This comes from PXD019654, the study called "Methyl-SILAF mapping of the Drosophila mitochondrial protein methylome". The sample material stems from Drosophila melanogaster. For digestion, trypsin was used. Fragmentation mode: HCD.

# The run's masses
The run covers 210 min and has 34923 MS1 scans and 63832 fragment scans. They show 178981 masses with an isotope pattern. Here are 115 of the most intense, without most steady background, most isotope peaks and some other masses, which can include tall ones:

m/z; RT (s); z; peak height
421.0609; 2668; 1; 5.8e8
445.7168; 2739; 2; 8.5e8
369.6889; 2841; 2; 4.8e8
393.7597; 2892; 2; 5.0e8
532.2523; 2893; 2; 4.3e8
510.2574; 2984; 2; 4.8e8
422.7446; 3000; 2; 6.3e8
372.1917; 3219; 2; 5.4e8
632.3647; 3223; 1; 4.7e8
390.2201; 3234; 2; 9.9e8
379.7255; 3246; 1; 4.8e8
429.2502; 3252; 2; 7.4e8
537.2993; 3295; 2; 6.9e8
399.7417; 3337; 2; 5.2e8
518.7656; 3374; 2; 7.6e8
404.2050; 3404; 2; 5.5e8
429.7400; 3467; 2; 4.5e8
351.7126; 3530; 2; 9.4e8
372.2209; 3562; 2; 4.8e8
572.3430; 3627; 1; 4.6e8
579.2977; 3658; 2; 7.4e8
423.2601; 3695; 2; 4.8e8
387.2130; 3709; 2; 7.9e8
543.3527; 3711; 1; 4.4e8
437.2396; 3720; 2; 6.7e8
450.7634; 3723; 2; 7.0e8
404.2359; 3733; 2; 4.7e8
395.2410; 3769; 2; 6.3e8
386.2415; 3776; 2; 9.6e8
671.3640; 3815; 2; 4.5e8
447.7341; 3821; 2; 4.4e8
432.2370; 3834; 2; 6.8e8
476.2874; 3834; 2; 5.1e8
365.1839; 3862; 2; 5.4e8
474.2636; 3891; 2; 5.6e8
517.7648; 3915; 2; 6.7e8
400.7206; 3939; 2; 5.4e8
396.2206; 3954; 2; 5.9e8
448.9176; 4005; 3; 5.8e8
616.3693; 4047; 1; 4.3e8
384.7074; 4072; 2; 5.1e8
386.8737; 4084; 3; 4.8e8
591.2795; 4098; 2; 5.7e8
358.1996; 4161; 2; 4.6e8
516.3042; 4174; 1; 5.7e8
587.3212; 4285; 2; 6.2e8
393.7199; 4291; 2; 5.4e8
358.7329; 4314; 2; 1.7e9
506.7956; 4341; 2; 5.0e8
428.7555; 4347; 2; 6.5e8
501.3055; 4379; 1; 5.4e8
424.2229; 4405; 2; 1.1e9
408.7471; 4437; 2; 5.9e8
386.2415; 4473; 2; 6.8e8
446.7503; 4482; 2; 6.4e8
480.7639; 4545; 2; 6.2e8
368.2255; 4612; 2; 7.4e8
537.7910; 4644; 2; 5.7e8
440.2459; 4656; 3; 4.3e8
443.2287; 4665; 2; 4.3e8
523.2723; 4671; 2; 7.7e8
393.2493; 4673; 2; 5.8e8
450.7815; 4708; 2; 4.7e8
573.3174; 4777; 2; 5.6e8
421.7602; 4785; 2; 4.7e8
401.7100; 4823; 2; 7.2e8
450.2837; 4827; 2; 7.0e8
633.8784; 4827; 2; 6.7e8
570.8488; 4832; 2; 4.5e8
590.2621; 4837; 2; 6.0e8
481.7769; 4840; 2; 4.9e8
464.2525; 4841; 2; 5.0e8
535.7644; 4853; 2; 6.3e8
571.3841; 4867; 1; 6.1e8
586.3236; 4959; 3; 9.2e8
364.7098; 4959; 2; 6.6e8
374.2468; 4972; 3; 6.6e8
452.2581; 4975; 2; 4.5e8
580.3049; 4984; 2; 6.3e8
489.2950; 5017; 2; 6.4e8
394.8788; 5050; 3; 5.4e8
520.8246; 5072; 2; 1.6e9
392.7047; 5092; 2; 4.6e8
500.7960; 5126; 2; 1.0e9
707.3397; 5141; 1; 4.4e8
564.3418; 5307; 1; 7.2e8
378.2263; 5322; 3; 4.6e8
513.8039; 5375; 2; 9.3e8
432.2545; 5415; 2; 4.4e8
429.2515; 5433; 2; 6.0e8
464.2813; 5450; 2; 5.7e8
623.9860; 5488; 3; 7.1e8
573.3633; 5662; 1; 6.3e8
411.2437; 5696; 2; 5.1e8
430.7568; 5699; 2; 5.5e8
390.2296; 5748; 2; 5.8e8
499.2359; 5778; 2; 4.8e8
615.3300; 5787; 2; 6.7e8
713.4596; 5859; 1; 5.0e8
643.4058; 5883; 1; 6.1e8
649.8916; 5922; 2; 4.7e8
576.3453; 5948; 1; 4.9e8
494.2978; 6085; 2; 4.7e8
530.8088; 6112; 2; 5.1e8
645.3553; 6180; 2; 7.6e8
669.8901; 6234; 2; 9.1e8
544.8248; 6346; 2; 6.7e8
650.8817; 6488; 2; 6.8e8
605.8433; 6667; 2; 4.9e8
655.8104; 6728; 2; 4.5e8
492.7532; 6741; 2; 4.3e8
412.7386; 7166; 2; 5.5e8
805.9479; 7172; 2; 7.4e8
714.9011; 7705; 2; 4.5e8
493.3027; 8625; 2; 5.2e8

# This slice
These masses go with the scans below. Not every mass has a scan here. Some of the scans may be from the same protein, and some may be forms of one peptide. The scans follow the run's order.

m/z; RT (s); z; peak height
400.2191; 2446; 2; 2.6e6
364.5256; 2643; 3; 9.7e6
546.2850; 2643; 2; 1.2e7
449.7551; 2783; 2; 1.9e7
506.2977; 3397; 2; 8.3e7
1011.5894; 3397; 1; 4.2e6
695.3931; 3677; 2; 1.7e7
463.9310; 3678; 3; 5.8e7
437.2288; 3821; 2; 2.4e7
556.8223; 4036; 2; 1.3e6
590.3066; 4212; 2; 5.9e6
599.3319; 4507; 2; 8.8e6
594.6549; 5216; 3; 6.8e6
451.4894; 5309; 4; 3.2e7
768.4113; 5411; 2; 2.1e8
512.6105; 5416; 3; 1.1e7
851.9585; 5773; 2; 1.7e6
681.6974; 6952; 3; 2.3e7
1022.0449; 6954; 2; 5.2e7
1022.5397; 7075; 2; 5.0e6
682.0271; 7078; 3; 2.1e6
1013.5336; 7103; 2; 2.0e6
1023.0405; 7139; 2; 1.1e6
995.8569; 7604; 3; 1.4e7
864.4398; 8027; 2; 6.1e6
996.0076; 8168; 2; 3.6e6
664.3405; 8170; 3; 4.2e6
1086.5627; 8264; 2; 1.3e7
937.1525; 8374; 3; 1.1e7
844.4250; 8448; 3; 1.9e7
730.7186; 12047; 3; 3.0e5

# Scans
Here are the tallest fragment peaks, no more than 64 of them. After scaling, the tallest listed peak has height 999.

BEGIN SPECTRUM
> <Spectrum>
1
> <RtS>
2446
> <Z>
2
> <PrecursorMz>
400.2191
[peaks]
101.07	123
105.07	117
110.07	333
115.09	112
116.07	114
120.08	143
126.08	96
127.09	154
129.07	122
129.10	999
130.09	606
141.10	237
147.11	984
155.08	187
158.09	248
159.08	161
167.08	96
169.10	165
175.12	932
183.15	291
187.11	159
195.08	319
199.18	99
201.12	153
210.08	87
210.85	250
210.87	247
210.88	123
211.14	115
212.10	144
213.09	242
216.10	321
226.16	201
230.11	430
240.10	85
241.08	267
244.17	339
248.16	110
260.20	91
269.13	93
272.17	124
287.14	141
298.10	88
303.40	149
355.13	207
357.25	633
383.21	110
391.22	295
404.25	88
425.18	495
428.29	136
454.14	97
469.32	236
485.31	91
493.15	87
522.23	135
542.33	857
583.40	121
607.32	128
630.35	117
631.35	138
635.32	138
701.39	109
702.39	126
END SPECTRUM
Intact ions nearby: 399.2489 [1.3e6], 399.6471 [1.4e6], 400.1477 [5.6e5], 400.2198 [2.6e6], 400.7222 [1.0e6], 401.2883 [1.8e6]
Explained peaks: a1 101.07, y1-18 129.10, y1-17 130.09, y1 147.11, a2 230.11, b2-18 240.10, b2-17 241.08, y2 260.20, a3 287.14, b3-17 298.10, b4-17 355.13, y3 357.25, p-18^2 391.22, b5-18 425.18, y4 428.29, y5 485.31, b6-18 522.23, y6 542.33, b7-18 635.32
Leading candidate: QEGGAPIK (99%)

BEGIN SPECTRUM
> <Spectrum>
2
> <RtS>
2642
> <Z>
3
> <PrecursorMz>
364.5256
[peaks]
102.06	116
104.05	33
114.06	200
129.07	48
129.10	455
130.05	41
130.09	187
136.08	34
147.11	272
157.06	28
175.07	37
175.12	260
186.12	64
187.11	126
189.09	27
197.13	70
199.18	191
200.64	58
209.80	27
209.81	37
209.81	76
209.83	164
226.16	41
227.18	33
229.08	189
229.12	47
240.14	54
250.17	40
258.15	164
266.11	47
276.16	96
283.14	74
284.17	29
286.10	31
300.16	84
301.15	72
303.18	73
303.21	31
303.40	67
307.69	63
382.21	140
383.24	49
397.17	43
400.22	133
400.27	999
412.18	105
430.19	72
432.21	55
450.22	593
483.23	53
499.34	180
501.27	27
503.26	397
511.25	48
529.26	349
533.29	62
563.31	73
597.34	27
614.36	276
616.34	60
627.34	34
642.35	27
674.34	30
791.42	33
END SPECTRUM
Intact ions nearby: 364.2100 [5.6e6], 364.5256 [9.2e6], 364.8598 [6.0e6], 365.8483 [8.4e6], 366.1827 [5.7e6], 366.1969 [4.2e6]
Explained peaks: imm. E 102.06, y1-18 129.10, y1-17 130.09, y1 147.11, y2-18 258.15, y2 276.16, b3-18 283.14, b3 301.15, b4-18 382.21, b4 400.22, y4-18 432.21, y4 450.22, a5 501.27, b5-18 511.25, b5 529.26, y5 563.31, b6 642.35, y6-18 674.34, y7 791.42
Leading candidate: DGKVEISSEK (99%)

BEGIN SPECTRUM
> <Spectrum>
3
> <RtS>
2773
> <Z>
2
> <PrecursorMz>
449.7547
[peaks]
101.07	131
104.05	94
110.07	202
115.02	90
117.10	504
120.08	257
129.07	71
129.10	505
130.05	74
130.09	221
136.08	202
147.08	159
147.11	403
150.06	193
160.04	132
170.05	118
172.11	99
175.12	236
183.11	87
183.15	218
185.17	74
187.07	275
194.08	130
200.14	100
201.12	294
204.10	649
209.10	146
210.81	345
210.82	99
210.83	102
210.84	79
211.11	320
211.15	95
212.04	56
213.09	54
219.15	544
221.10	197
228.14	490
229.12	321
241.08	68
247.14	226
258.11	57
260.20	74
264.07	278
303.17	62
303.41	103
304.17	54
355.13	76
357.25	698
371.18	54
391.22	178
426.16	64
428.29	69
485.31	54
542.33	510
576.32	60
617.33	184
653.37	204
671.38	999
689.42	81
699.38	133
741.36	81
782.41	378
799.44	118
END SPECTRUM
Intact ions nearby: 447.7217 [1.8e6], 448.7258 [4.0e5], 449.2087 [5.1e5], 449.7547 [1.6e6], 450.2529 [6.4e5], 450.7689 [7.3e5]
Against scan 1, the neutral mass is about 99.07 Da heavier. Recurring here: that scan's y1, y2, y3, y4, y5 and y6.
Explained peaks: imm. Q 101.07, y1-18 129.10, y1-17 130.09, y1 147.11, a2 200.14, b2-17 211.11, b2 228.14, y2 260.20, y3 357.25, y8-18^2 391.22, y4 428.29, y5 485.31, y6 542.33, y7-18 653.37, y7 671.38, y8-17 782.41, y8 799.44
Leading candidate: VQEGGAPIK (99%)

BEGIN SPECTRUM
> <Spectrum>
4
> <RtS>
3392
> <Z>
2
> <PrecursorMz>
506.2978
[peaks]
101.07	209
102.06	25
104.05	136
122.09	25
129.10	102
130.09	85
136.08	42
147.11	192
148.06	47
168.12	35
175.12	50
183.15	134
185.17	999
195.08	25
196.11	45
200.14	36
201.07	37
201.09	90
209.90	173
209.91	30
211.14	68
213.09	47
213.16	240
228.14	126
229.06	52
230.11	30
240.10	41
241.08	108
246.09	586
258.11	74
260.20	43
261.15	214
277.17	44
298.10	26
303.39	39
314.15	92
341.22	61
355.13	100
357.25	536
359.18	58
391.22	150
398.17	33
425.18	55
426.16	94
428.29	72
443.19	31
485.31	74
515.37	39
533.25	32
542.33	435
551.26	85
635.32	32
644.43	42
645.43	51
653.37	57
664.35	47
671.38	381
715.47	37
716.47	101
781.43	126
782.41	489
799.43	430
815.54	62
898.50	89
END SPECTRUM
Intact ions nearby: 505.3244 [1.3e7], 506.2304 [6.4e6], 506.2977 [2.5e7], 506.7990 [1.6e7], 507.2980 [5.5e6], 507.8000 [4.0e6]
Relative to scan 3, this peptide measures about 113.09 Da heavier. Shared peaks include scan 3's y1, y2, y3, y4, y5, y6, y7 and y8. Shifted by that mass: scan 3's b2 to 341.22 (b3 here).
Explained peaks: imm. Q 101.07, imm. E 102.06, y1-18 129.10, y1-17 130.09, y1 147.11, PI-28 internal 183.15, a2 185.17, VQ-28 internal 200.14, PI internal 211.14, b2 213.16, VQ internal 228.14, QE-28 internal 230.11, QE-18 internal 240.10, QE internal 258.11, y2 260.20, b3 341.22, y3 357.25, y8-18^2 391.22, y4 428.29, y5 485.31, y6 542.33, y7 671.38, y8-18 781.43, y8-17 782.41, y8 799.43, y9 898.50
Leading candidate: LVQEGGAPIK (99%)

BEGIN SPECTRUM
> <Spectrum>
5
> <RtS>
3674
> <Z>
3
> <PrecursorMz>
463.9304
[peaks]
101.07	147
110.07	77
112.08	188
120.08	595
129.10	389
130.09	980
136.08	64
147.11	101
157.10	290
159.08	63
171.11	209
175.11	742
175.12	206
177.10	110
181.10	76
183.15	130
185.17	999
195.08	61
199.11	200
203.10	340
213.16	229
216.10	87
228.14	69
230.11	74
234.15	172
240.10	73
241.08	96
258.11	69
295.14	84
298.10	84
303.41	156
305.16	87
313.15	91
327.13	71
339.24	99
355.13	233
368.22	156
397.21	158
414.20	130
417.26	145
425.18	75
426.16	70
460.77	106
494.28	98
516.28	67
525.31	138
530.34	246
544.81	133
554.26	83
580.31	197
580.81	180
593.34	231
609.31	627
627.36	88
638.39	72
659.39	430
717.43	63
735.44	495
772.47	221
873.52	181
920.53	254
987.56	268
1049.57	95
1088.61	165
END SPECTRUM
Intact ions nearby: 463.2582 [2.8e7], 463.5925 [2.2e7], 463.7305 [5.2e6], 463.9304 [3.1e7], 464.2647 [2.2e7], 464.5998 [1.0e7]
Compared with scan 4, the neutral mass is about 378.19 Da heavier. The peaks in common include scan 4's b2 and y1. Shifted by that mass: that scan's y2 to 638.39 (y5 here), y3 to 735.44 (y6 here), y6 to 920.53 (y9 here), y7 to 1049.57 (y10 here).
Explained peaks: imm. Q 101.07, y1-18 129.10, y1-17 130.09, imm. Y 136.08, y1 147.11, a2 185.17, y3^2 199.11, b2 213.16, y2 234.15, PIK internal 339.24, y6^2 368.22, y3 397.21, VQEG internal 414.20, y9^2 460.77, y10-18^2 516.28, y4 525.31, y11-18^2 580.31, y11-17^2 580.81, y5 638.39, y6-18 717.43, y6 735.44, y9 920.53, y10 1049.57
Leading candidate: LVQEGGAPIKYSK (99%)

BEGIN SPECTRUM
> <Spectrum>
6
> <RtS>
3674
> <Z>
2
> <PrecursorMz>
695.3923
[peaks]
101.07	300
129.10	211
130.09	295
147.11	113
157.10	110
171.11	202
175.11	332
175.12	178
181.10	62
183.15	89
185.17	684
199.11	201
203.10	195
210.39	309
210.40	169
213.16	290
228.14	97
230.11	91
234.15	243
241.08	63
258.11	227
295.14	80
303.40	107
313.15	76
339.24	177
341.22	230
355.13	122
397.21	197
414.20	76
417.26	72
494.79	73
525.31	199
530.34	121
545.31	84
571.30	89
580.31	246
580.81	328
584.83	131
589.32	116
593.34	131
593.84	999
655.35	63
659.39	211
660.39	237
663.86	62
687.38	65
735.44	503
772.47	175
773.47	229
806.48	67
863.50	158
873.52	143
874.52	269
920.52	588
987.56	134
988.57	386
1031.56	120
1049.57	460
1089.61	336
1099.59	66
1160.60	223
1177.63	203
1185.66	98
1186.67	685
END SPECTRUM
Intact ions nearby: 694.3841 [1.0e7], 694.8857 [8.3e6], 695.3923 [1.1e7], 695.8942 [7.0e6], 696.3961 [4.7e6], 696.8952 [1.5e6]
Same neutral mass as scan 5, at another charge and at about the same time. Shared peaks include that scan's b2, y1, y2, y3, y4, y6, y9 and y10.
Explained peaks: imm. Q 101.07, y1-18 129.10, y1-17 130.09, y1 147.11, a2 185.17, b2 213.16, y2 234.15, PIK internal 339.24, b3 341.22, y3 397.21, VQEG internal 414.20, y4 525.31, y11-18^2 580.31, y11-17^2 580.81, y11^2 589.32, b7 655.35, y6 735.44, y7 806.48, y8 863.50, y9 920.52, y10-18 1031.56, y10 1049.57, y11-17 1160.60, y11 1177.63
Leading candidate: LVQEGGAPIKYSK (99%)

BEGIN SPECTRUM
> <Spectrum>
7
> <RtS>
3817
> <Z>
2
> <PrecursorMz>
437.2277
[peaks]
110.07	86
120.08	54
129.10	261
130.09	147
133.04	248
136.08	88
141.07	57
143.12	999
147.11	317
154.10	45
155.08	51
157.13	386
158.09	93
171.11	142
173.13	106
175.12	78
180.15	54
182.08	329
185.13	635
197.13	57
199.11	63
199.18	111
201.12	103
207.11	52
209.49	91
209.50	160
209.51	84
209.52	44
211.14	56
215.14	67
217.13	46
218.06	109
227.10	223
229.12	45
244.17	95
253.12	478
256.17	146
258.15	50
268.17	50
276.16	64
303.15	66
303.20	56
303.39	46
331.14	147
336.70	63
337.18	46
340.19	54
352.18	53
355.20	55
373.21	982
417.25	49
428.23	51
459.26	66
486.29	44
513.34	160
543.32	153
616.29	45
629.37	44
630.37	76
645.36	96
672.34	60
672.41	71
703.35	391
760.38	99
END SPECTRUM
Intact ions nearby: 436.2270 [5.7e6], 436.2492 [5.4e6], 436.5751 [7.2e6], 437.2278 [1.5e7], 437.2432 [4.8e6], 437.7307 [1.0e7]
Explained peaks: y1-18 129.10, y1-17 130.09, imm. C(cam) 133.04, a2 143.12, y1 147.11, b2 171.11, y2-18 258.15, GIP internal 268.17, y2 276.16, a3 303.15, b3 331.14, IPE internal 340.19, y6^2 352.18, y3-18 355.20, y3 373.21, p-18^2 428.23, y4 486.29, y5 543.32, y6 703.35
Leading candidate: GIC(cam)GIPEK (90%)

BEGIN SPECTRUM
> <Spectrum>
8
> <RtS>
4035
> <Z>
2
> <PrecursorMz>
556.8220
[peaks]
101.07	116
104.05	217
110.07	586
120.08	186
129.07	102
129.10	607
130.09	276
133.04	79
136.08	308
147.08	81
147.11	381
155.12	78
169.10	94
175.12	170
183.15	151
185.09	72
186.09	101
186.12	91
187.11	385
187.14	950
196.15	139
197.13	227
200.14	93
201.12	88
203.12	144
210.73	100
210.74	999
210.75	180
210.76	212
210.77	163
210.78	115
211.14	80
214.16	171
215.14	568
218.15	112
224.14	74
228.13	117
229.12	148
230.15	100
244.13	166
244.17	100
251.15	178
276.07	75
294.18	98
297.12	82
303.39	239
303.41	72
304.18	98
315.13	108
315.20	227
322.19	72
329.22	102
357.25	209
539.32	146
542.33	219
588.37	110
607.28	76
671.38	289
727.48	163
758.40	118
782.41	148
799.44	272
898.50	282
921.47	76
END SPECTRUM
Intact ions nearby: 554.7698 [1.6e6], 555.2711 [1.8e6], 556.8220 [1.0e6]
Relative to scan 4, this peptide measures about 101.05 Da heavier. The peaks in common include that scan's y1, y3, y6, y7, y8 and y9.
Explained peaks: imm. Q 101.07, y1-18 129.10, y1-17 130.09, y1 147.11, GGA internal 186.09, a2 187.14, b2-18 197.13, b2 215.14, QEG-18 internal 297.12, QEG internal 315.13, y3 357.25, y6 542.33, y7 671.38, y8-17 782.41, y8 799.44, y9 898.50
Leading candidate: TLVQEGGAPIK (99%)

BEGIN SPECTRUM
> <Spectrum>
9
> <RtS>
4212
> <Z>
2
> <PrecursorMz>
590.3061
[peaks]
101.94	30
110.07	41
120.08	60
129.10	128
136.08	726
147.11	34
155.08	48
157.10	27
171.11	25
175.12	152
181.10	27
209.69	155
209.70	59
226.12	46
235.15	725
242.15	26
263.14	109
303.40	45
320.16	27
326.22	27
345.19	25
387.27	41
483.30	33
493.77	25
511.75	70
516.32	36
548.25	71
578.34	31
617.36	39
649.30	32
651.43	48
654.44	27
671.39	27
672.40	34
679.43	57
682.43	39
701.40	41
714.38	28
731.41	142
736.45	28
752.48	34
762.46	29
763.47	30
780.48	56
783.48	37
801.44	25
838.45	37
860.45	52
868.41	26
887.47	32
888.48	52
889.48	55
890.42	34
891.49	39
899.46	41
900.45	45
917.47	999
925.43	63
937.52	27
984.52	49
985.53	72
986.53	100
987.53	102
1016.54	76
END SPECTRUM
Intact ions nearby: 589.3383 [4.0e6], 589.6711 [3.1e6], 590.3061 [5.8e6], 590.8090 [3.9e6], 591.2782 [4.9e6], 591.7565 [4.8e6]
Explained peaks: VG-28 internal 129.10, imm. Y 136.08, VG internal 157.10, y1 175.12, a2 235.15, b2 263.14, b3 320.16, y3 387.27, y4 516.32, y5 617.36, y6-17 714.38, y6 731.41, y7 860.45, y8-18 899.46, y8-17 900.45, y8 917.47, y9 1016.54
Leading candidate: YVGENTELVR (99%)

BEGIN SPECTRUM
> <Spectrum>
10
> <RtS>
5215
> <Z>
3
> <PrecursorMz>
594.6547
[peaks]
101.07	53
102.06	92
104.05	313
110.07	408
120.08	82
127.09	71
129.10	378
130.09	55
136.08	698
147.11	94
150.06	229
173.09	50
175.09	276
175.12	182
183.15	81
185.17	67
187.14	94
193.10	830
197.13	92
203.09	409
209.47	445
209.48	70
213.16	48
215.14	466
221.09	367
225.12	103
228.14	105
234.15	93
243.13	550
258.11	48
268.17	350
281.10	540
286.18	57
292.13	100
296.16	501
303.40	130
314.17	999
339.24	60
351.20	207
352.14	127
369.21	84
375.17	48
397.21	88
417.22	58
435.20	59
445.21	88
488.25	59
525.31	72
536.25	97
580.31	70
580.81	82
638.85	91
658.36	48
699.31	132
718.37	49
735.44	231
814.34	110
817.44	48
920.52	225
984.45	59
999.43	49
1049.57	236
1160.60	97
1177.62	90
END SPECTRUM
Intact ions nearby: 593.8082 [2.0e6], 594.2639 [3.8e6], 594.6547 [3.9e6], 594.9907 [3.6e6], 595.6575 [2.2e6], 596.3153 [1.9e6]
Against scan 6, the neutral mass is about 392.17 Da heavier. Recurring here: scan 6's y1, y2, y3, y4, y6, y9, y10 and y11.
Explained peaks: imm. Q 101.07, imm. E 102.06, y1-18 129.10, y1-17 130.09, imm. Y 136.08, y1 147.11, a2 193.10, b2 221.09, y2 234.15, ATL-18 internal 268.17, ATL internal 286.18, b3 292.13, PIK internal 339.24, b4-18 375.17, y3 397.21, b5-18 488.25, y4 525.31, y11-18^2 580.31, y11-17^2 580.81, y12^2 638.85, y6 735.44, y9 920.52, y10 1049.57, y11-17 1160.60, y11 1177.62
Leading candidate: GYATLVQEGGAPIKYSK (99%)

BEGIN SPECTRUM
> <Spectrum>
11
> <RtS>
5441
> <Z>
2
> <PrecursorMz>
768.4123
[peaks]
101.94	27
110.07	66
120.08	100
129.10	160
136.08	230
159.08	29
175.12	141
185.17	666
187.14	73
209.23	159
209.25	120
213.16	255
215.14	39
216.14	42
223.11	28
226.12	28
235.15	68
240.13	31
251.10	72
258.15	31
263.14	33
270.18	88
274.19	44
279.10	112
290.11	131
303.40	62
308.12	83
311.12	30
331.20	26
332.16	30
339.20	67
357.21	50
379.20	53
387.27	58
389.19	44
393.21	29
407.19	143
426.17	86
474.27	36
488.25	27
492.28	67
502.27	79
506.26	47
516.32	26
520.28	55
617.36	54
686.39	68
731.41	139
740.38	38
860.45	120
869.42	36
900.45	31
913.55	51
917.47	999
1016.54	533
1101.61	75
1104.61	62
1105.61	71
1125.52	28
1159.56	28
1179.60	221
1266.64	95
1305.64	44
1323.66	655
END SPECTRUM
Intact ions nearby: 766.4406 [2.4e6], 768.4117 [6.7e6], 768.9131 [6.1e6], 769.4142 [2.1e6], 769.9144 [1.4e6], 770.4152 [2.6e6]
Against scan 9, this peptide measures about 356.21 Da heavier. Recurring here: that scan's y1, y3, y4, y5, y6, y7, y8 and y9.
Explained peaks: imm. Y 136.08, y1 175.12, a2 185.17, b2 213.16, SY-28 internal 223.11, YV-28 internal 235.15, IGS-18 internal 240.13, SY internal 251.10, IGS internal 258.15, YV internal 263.14, b3 270.18, y2 274.19, GSY-18 internal 290.11, GSY internal 308.12, b4-18 339.20, b4 357.21, y3 387.27, GSYV internal 407.19, a5 492.28, b5-18 502.27, y4 516.32, b5 520.28, y5 617.36, y6 731.41, y7 860.45, y8-17 900.45, y8 917.47, y9 1016.54, y10 1179.60, y11 1266.64, y12-18 1305.64, y12 1323.66
Leading candidate: VIGSYVGENTELVR (99%)

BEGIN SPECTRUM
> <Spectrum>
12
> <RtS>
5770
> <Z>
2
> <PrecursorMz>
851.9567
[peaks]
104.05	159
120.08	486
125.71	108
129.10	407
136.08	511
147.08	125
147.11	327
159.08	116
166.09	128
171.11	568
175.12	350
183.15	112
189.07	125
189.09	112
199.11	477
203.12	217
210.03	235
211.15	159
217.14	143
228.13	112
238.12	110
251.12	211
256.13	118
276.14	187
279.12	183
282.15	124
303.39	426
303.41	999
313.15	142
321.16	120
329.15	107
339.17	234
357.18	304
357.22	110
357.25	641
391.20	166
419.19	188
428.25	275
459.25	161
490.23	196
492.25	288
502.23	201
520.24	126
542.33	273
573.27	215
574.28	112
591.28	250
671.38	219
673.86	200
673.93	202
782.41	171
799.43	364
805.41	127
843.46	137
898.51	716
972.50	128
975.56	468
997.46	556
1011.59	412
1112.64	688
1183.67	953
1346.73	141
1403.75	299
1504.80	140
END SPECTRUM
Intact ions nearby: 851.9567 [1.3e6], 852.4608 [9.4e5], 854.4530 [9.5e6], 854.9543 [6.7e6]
Against scan 8, the neutral mass is about 590.27 Da heavier. Recurring here: that scan's y1, y3, y6, y7, y8 and y9. Shifted by that mass: that scan's b2 to 805.41 (b8 here).
Explained peaks: y1-18 129.10, imm. Y 136.08, y1 147.11, TG internal 159.08, a2 171.11, PI-28 internal 183.15, b2 199.11, PI internal 211.15, VQ internal 228.13, PTG-18 internal 238.12, PTG internal 256.13, b3-18 282.15, b4-18 339.17, b4 357.18, y3 357.25, PTGY internal 419.19, PTGYA internal 490.23, a5 492.25, b5-18 502.23, b5 520.24, y6 542.33, b6-18 573.27, b6 591.28, y7 671.38, y13^2 673.86, y8-17 782.41, y8 799.43, b8 805.41, y9 898.51, y10 1011.59, y11 1112.64, y12 1183.67, y13 1346.73, y14 1403.75, y15 1504.80
Leading candidate: TPTGYATLVQEGGAPIK (99%)

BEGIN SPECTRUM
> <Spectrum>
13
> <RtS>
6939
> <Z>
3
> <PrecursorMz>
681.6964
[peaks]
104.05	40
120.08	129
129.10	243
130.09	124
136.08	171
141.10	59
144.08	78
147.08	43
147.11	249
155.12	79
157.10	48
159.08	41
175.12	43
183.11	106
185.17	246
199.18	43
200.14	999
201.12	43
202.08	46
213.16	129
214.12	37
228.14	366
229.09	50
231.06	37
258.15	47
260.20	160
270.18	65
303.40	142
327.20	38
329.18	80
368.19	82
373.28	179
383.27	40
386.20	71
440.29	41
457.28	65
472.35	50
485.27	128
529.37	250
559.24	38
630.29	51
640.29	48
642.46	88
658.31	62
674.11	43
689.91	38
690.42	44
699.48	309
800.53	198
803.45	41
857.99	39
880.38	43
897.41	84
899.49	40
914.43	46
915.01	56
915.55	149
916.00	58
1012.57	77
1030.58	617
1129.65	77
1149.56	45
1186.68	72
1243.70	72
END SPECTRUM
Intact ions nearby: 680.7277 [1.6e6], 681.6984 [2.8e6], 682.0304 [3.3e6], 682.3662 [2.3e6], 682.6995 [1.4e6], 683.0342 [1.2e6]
Explained peaks: y1-18 129.10, y1-17 130.09, y1 147.11, GV internal 157.10, TG internal 159.08, VL-28 internal 185.17, a2 200.14, SN internal 202.08, VL internal 213.16, GGV internal 214.12, b2 228.14, NN internal 229.09, DD internal 231.06, TGV internal 258.15, y2 260.20, LGV internal 270.18, GLGV internal 327.20, b3 329.18, b4-18 368.19, y3 373.28, LGVL internal 383.27, b4 386.20, a5 457.28, y4 472.35, b5 485.27, y5 529.37, y6 642.46, y7 699.48, y8 800.53, b10-17 897.41, b10 914.43, y9 915.55, y10-18 1012.57, y10 1030.58, y11 1129.65, y12 1186.68, y13 1243.70
Leading candidate: NITGVSNNGGVDDTGLGVLIK (99%)

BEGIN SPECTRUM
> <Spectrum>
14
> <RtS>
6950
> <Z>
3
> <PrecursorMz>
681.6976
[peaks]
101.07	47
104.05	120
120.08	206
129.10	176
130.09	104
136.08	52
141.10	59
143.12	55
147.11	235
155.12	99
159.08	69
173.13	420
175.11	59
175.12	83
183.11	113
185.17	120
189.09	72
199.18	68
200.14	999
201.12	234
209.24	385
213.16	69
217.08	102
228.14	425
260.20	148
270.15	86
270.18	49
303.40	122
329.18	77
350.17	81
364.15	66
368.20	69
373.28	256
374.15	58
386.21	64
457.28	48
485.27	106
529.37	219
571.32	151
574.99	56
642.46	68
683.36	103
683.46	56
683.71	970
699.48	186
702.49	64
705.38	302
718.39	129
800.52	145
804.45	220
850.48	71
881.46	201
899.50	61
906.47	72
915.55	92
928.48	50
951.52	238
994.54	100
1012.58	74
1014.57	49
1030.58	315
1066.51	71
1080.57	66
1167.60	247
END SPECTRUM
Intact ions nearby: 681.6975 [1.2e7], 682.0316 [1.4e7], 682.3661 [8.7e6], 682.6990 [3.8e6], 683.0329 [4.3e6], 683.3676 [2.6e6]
The same precursor as scan 13 and at about the same time. Shared peaks include that scan's y2, y3, y5, y6, y7, y8, y9 and y10.
Explained peaks: y1-18 129.10, y1-17 130.09, y1 147.11, a2 200.14, b2 228.14, y2 260.20, LGV internal 270.18, b3 329.18, b4-18 368.20, y3 373.28, b4 386.21, a5 457.28, b5 485.27, y5 529.37, y6 642.46, y7 699.48, y8 800.52, y9 915.55, y10-18 1012.58, y10 1030.58
Leading candidate: NITGVSNNGGVDDTGLGVLIK (99%)

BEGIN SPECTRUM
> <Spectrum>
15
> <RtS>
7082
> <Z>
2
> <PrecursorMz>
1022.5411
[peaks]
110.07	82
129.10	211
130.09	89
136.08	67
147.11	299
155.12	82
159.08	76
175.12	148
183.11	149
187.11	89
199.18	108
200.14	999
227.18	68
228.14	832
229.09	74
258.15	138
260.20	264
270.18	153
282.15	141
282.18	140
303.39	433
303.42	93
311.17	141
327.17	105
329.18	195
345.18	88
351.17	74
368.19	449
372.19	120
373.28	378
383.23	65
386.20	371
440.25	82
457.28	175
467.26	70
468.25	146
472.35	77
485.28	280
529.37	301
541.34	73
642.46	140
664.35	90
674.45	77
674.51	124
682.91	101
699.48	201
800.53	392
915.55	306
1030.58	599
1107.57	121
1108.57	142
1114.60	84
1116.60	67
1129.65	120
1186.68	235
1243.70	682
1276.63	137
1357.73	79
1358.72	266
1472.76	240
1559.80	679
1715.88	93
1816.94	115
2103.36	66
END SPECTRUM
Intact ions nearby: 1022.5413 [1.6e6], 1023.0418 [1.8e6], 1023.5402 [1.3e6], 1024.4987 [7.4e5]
Compared with scan 14, the neutral mass is about 1.00 Da heavier. Shared peaks include that scan's y2, y3, y5, y6, y7, y8, y9 and y10.
Explained peaks: y1-18 129.10, y1-17 130.09, y1 147.11, TG internal 159.08, VS internal 187.11, LI-28 internal 199.18, a2 200.14, LI internal 227.18, b2 228.14, TGV internal 258.15, y2 260.20, LGV internal 270.18, b3-18 311.17, b3 329.18, TGVS internal 345.18, b4-18 368.19, y3 373.28, b4 386.20, a5 457.28, b5-18 467.26, b5-17 468.25, y4 472.35, b5 485.28, y5 529.37, y6 642.46, y7 699.48, y8 800.53, y9 915.55, y10 1030.58, y11 1129.65, y12 1186.68, y13 1243.70, y14 1358.72, y15 1472.76, y16 1559.80, y18 1715.88, y19 1816.94
Leading candidate: NITGVSNN(deam)GGVDDTGLGVLIK (90%); or NITGVSN(deam)NGGVDDTGLGVLIK (5%)
The site of the modification is ambiguous.

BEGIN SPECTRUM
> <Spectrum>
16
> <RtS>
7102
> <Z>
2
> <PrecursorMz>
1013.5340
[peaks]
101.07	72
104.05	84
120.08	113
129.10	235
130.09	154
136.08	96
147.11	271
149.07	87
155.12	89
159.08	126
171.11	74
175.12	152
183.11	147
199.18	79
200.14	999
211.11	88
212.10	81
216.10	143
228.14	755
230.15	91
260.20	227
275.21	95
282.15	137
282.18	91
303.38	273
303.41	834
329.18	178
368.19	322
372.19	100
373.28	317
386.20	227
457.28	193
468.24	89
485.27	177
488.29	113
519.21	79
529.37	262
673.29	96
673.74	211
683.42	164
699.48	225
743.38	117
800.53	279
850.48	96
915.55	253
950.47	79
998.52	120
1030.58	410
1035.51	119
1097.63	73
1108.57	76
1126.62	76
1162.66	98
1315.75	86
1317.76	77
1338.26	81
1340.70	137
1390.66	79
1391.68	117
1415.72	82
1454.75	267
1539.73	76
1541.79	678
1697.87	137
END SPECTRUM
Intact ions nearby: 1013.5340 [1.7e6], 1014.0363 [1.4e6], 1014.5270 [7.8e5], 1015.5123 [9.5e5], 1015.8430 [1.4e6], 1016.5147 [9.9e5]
Against scan 13, this peptide measures about 17.01 Da lighter. Shared peaks include scan 13's y1, y2, y3, y5, y7, y8, y9 and y10.
Explained peaks: y1-18 129.10, y1-17 130.09, y1 147.11, TG internal 159.08, GL internal 171.11, a2 200.14, b2-17 211.11, b2 228.14, y2 260.20, b3 329.18, b4-18 368.19, y3 373.28, b4 386.20, a5 457.28, b5-17 468.24, b5 485.27, y5 529.37, y7 699.48, y8 800.53, y9 915.55, y10 1030.58, y14 1340.70, y15 1454.75, y16 1541.79, y18 1697.87
Leading candidate: NITGVSNN(-nh3)GGVDDTGLGVLIK (65%); or NITGVSN(-nh3)NGGVDDTGLGVLIK (5%); or another sequence or form (30%)
The site of the modification is ambiguous.

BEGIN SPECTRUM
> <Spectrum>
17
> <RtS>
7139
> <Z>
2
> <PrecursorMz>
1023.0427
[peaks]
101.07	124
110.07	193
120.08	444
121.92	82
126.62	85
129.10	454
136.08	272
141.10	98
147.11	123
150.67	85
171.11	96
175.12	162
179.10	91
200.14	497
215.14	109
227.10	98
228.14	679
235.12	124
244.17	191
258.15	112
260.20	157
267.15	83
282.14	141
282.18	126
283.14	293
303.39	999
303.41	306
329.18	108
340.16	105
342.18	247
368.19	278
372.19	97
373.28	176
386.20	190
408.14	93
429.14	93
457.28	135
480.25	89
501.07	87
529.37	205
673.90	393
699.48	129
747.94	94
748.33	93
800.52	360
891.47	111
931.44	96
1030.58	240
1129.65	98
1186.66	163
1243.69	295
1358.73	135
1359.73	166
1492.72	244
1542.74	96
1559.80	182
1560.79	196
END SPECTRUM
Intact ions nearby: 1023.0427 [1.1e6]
Explained peaks: y1-18 129.10, y1 147.11, a2 200.14, b2 228.14, TGV internal 258.15, y2 260.20, b3 329.18, b4-18 368.19, y3 373.28, b4 386.20, y5 529.37, y7 699.48, y8 800.52, y10 1030.58, y11 1129.65, y13 1243.69, y14 1358.73, y14 isotope 1359.73, y16 1559.80, y16 isotope 1560.79
Leading candidate: NITGVSNN(deam)GGVDDTGLGVLIK at M+1 (90%)

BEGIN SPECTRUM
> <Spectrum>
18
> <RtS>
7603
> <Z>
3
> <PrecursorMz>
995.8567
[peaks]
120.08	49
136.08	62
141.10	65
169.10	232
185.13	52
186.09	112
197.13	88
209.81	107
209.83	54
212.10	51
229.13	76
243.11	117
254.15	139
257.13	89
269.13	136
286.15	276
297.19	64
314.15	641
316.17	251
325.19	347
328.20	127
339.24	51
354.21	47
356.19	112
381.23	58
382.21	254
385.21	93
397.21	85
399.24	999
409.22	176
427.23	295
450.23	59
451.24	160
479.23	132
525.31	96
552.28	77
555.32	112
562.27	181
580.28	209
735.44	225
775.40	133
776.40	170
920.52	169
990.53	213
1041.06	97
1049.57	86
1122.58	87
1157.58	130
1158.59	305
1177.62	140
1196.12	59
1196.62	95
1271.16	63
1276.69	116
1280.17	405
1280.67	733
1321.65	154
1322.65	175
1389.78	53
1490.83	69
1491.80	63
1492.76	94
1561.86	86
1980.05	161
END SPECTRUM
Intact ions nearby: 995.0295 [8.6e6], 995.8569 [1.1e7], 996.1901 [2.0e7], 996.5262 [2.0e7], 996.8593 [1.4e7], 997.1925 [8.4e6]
Compared with scan 10, this peptide measures about 1203.61 Da heavier. Recurring here: scan 10's y3, y4, y6, y9, y10 and y11.
Explained peaks: imm. F 120.08, imm. Y 136.08, b3 186.09, a4 229.13, GGAG internal 243.11, y4-18^2 254.15, b4 257.13, a5 286.15, b5 314.15, PAF internal 316.17, PIK internal 339.24, y3 397.21, a6 399.24, b6-18 409.22, b6 427.23, PAFY internal 479.23, y4 525.31, PAFYT internal 580.28, y6 735.44, y9 920.52, y19^2 990.53, y20^2 1041.06, y10 1049.57, y21^2 1122.58, y11 1177.62, y22^2 1196.12, y22^2 isotope 1196.62, y24-18^2 1271.16, y12 1276.69, y24^2 1280.17, y24^2 isotope 1280.67, y13 1389.78, y14 1490.83, y15 1561.86, y19 1980.05
Leading candidate: AGGAGIPAFYTPTGYATLVQEGGAPIKYSK (99%)
Looks chimeric with: AIAELGIYPAVDPLDSTSR/2 at m/z 994.53, with b2 185.13, b4 385.21, y4 450.23, b6 555.32, y7 775.40, y11 1157.58

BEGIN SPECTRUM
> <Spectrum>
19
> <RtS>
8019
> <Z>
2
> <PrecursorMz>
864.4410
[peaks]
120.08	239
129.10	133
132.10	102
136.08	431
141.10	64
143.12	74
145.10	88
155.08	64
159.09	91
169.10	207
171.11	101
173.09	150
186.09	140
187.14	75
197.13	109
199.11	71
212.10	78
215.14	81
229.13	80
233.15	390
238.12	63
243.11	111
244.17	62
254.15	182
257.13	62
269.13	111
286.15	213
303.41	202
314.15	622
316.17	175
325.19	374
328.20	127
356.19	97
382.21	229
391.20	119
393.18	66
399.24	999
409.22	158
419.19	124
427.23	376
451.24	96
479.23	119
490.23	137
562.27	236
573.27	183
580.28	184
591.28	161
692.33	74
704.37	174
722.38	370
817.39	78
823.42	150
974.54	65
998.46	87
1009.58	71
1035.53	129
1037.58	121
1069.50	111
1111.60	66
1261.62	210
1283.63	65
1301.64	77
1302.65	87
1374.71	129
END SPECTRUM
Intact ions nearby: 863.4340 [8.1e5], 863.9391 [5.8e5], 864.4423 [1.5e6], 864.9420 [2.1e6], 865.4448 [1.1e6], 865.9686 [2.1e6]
Compared with scan 18, the neutral mass is about 1257.68 Da lighter. Shared peaks include that scan's b3, b4, b5 and b6. Shifted by that mass: scan 18's y14 to 233.15 (y2 here), y19 to 722.38 (y7 here).
Explained peaks: imm. F 120.08, y1 132.10, imm. Y 136.08, b3 186.09, y2-18 215.14, a4 229.13, y2 233.15, GGAG internal 243.11, b4 257.13, a5 286.15, b5 314.15, PAF internal 316.17, TGYA internal 393.18, a6 399.24, b6-18 409.22, PTGY internal 419.19, b6 427.23, PAFY internal 479.23, PTGYA internal 490.23, PAFYT internal 580.28, PTGYAT internal 591.28, y7-18 704.37, y7 722.38, y8 823.42, b14 1261.62, y12-18 1283.63, y12 1301.64, y12 isotope 1302.65
Leading candidate: AGGAGIPAFYTPTGYATL (99%)

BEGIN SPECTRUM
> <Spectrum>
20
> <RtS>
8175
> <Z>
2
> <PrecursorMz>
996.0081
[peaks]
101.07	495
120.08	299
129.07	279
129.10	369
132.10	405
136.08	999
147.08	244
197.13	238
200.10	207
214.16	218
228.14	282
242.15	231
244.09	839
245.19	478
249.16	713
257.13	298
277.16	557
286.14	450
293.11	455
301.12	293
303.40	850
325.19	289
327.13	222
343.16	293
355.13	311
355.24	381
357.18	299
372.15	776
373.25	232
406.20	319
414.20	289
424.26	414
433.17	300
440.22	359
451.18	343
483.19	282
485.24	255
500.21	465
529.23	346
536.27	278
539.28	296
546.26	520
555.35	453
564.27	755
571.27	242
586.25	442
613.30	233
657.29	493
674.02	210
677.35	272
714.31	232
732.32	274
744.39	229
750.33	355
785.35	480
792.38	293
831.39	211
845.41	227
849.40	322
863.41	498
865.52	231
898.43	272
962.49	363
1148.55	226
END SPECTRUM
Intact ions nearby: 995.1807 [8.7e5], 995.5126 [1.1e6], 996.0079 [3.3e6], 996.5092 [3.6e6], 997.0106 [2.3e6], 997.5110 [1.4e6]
Explained peaks: imm. Q 101.07, y1 132.10, imm. Y 136.08, AVA internal 242.15, DGA internal 244.09, y2 245.19, a2 249.16, GAQ internal 257.13, b2 277.16, DAV internal 286.14, QDG internal 301.12, DVQ internal 343.16, y3-18 355.24, DAVA internal 357.18, QDGA internal 372.15, y3 373.25, b3 406.20, ADVQ internal 414.20, YESA internal 451.18, a5 536.27, b5-18 546.26, b5 564.27, b6 677.35, y7 744.39, b7 792.38, b8-18 845.41, b8 863.41, b9 962.49, b11 1148.55
Leading candidate: IYESAIDAVADVQDGAQIL (99%)

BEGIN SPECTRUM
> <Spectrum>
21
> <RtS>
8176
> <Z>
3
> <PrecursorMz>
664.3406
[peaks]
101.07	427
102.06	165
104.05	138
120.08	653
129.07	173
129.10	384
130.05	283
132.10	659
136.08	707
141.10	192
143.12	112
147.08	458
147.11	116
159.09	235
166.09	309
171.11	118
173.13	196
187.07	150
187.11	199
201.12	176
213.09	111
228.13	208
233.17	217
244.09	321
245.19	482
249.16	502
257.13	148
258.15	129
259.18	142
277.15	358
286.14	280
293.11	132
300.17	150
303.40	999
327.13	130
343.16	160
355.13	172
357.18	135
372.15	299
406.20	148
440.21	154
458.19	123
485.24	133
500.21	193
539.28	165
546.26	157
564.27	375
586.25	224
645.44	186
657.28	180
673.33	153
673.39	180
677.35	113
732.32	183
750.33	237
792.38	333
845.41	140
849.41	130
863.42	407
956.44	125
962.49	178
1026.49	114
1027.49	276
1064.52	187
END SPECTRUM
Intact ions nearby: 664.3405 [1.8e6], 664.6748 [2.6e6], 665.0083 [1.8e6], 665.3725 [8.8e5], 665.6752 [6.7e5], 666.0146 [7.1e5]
The same neutral mass as scan 20, in a different charge state and at about the same time. The peaks in common include scan 20's b3, b5, b6, b7, b8, b9, y1 and y2.
Explained peaks: imm. Q 101.07, imm. E 102.06, y1 132.10, imm. Y 136.08, DGA internal 244.09, y2 245.19, a2 249.16, GAQ internal 257.13, b2 277.15, DAV internal 286.14, DVQ internal 343.16, DAVA internal 357.18, QDGA internal 372.15, b3 406.20, DVQD internal 458.19, b5-18 546.26, b5 564.27, b6 677.35, b7 792.38, b8-18 845.41, b8 863.42, b9 962.49
Leading candidate: IYESAIDAVADVQDGAQIL (99%)

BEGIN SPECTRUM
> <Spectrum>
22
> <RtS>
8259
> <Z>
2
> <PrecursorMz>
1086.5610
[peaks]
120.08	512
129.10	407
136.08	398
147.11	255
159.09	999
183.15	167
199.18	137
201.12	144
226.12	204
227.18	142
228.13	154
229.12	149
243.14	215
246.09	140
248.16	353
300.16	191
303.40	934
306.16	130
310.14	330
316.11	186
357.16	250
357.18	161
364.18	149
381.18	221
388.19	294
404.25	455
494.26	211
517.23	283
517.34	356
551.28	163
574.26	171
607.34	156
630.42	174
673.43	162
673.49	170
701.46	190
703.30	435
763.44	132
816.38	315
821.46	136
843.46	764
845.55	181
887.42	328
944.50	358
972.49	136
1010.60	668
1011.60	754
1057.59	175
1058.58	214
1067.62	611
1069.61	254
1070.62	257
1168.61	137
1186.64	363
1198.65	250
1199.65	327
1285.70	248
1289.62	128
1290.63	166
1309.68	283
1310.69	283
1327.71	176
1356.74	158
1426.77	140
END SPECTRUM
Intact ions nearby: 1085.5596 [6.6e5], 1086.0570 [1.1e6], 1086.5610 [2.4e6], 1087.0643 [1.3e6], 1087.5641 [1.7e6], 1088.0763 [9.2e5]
Explained peaks: y1-18 129.10, imm. Y 136.08, y1 147.11, LEG internal 300.16, EGE internal 316.11, b3 388.19, b4 517.23, b5 574.26, b6 703.30, b7 816.38, y8 843.46, b8 887.42, y9 944.50, y10 1057.59, y11-18 1168.61, y11 1186.64, y12 1285.70, y13 1356.74
Leading candidate: (pyro)-QYLEGELAVELTPQGTLAEK (99%)

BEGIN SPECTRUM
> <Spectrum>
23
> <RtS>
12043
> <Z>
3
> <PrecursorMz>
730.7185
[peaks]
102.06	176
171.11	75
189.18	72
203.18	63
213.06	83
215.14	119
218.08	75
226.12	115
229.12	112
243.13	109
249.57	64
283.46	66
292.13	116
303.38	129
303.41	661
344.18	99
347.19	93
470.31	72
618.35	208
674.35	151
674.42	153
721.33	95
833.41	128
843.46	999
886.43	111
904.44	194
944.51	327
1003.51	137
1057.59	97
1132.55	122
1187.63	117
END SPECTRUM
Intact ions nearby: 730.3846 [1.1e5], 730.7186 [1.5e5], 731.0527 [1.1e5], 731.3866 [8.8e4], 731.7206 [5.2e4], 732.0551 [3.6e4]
Explained peaks: imm. E 102.06, AV internal 171.11, LT internal 215.14, PQ internal 226.12, VE internal 229.12, LE internal 243.13, b2 292.13, ELT internal 344.18, y3 347.19, y6 618.35, b7 833.41, y8 843.46, b8-18 886.43, b8 904.44, y9 944.51, b9 1003.51, y10 1057.59, b10 1132.55
Leading candidate: QYLEGELAVELTPQGTLAEK at M+1 (90%)

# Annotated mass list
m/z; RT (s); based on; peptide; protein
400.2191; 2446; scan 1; QEGGAPIK; Scot
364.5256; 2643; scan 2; DGKVEISSEK; Scot
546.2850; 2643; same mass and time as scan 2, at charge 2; DGKVEISSEK; Scot
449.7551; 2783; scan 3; VQEGGAPIK; Scot
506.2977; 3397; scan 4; LVQEGGAPIK; Scot
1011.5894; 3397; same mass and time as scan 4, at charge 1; LVQEGGAPIK; Scot
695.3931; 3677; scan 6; LVQEGGAPIKYSK; Scot
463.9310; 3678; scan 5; LVQEGGAPIKYSK; Scot
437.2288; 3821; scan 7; GIC(cam)GIPEK; Scot
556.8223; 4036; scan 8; TLVQEGGAPIK; Scot
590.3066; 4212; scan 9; YVGENTELVR; Scot
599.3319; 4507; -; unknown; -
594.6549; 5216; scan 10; GYATLVQEGGAPIKYSK; Scot
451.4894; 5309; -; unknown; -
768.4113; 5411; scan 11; VIGSYVGENTELVR; Scot
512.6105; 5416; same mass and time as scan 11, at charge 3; VIGSYVGENTELVR; Scot
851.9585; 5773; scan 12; TPTGYATLVQEGGAPIK; Scot
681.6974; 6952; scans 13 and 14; NITGVSNNGGVDDTGLGVLIK; Scot
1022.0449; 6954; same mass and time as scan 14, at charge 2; NITGVSNNGGVDDTGLGVLIK; Scot
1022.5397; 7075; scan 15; NITGVSNN(deam)GGVDDTGLGVLIK (site uncertain); Scot
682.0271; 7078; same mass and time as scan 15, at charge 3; NITGVSNN(deam)GGVDDTGLGVLIK (site uncertain); Scot
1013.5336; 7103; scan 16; NITGVSNN(-nh3)GGVDDTGLGVLIK (uncertain); Scot, if the peptide is right
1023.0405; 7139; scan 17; NITGVSNN(deam)GGVDDTGLGVLIK at M+1; Scot
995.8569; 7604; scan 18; AGGAGIPAFYTPTGYATLVQEGGAPIKYSK; Scot
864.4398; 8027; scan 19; AGGAGIPAFYTPTGYATL; Scot
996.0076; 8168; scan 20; IYESAIDAVADVQDGAQIL; Scot
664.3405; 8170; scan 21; IYESAIDAVADVQDGAQIL; Scot
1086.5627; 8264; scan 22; (pyro)-QYLEGELAVELTPQGTLAEK; Scot
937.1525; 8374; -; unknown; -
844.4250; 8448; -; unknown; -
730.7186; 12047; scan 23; QYLEGELAVELTPQGTLAEK at M+1; Scot

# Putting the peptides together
- Scans 1, 2, 3, 4, 5, 6, 7, 8, 9, 10, 11, 12, 13, 14, 15, 17, 18, 19, 20, 21, 22 and 23: 16 peptides of Succinyl-CoA:3-ketoacid-coenzyme A transferase, mitochondrial (Scot, Q9W058). These scans cover residues 36-54, 59-66, 78-98, 105-138 and 141-180 of its 516 residues. Scan 16 may belong here too.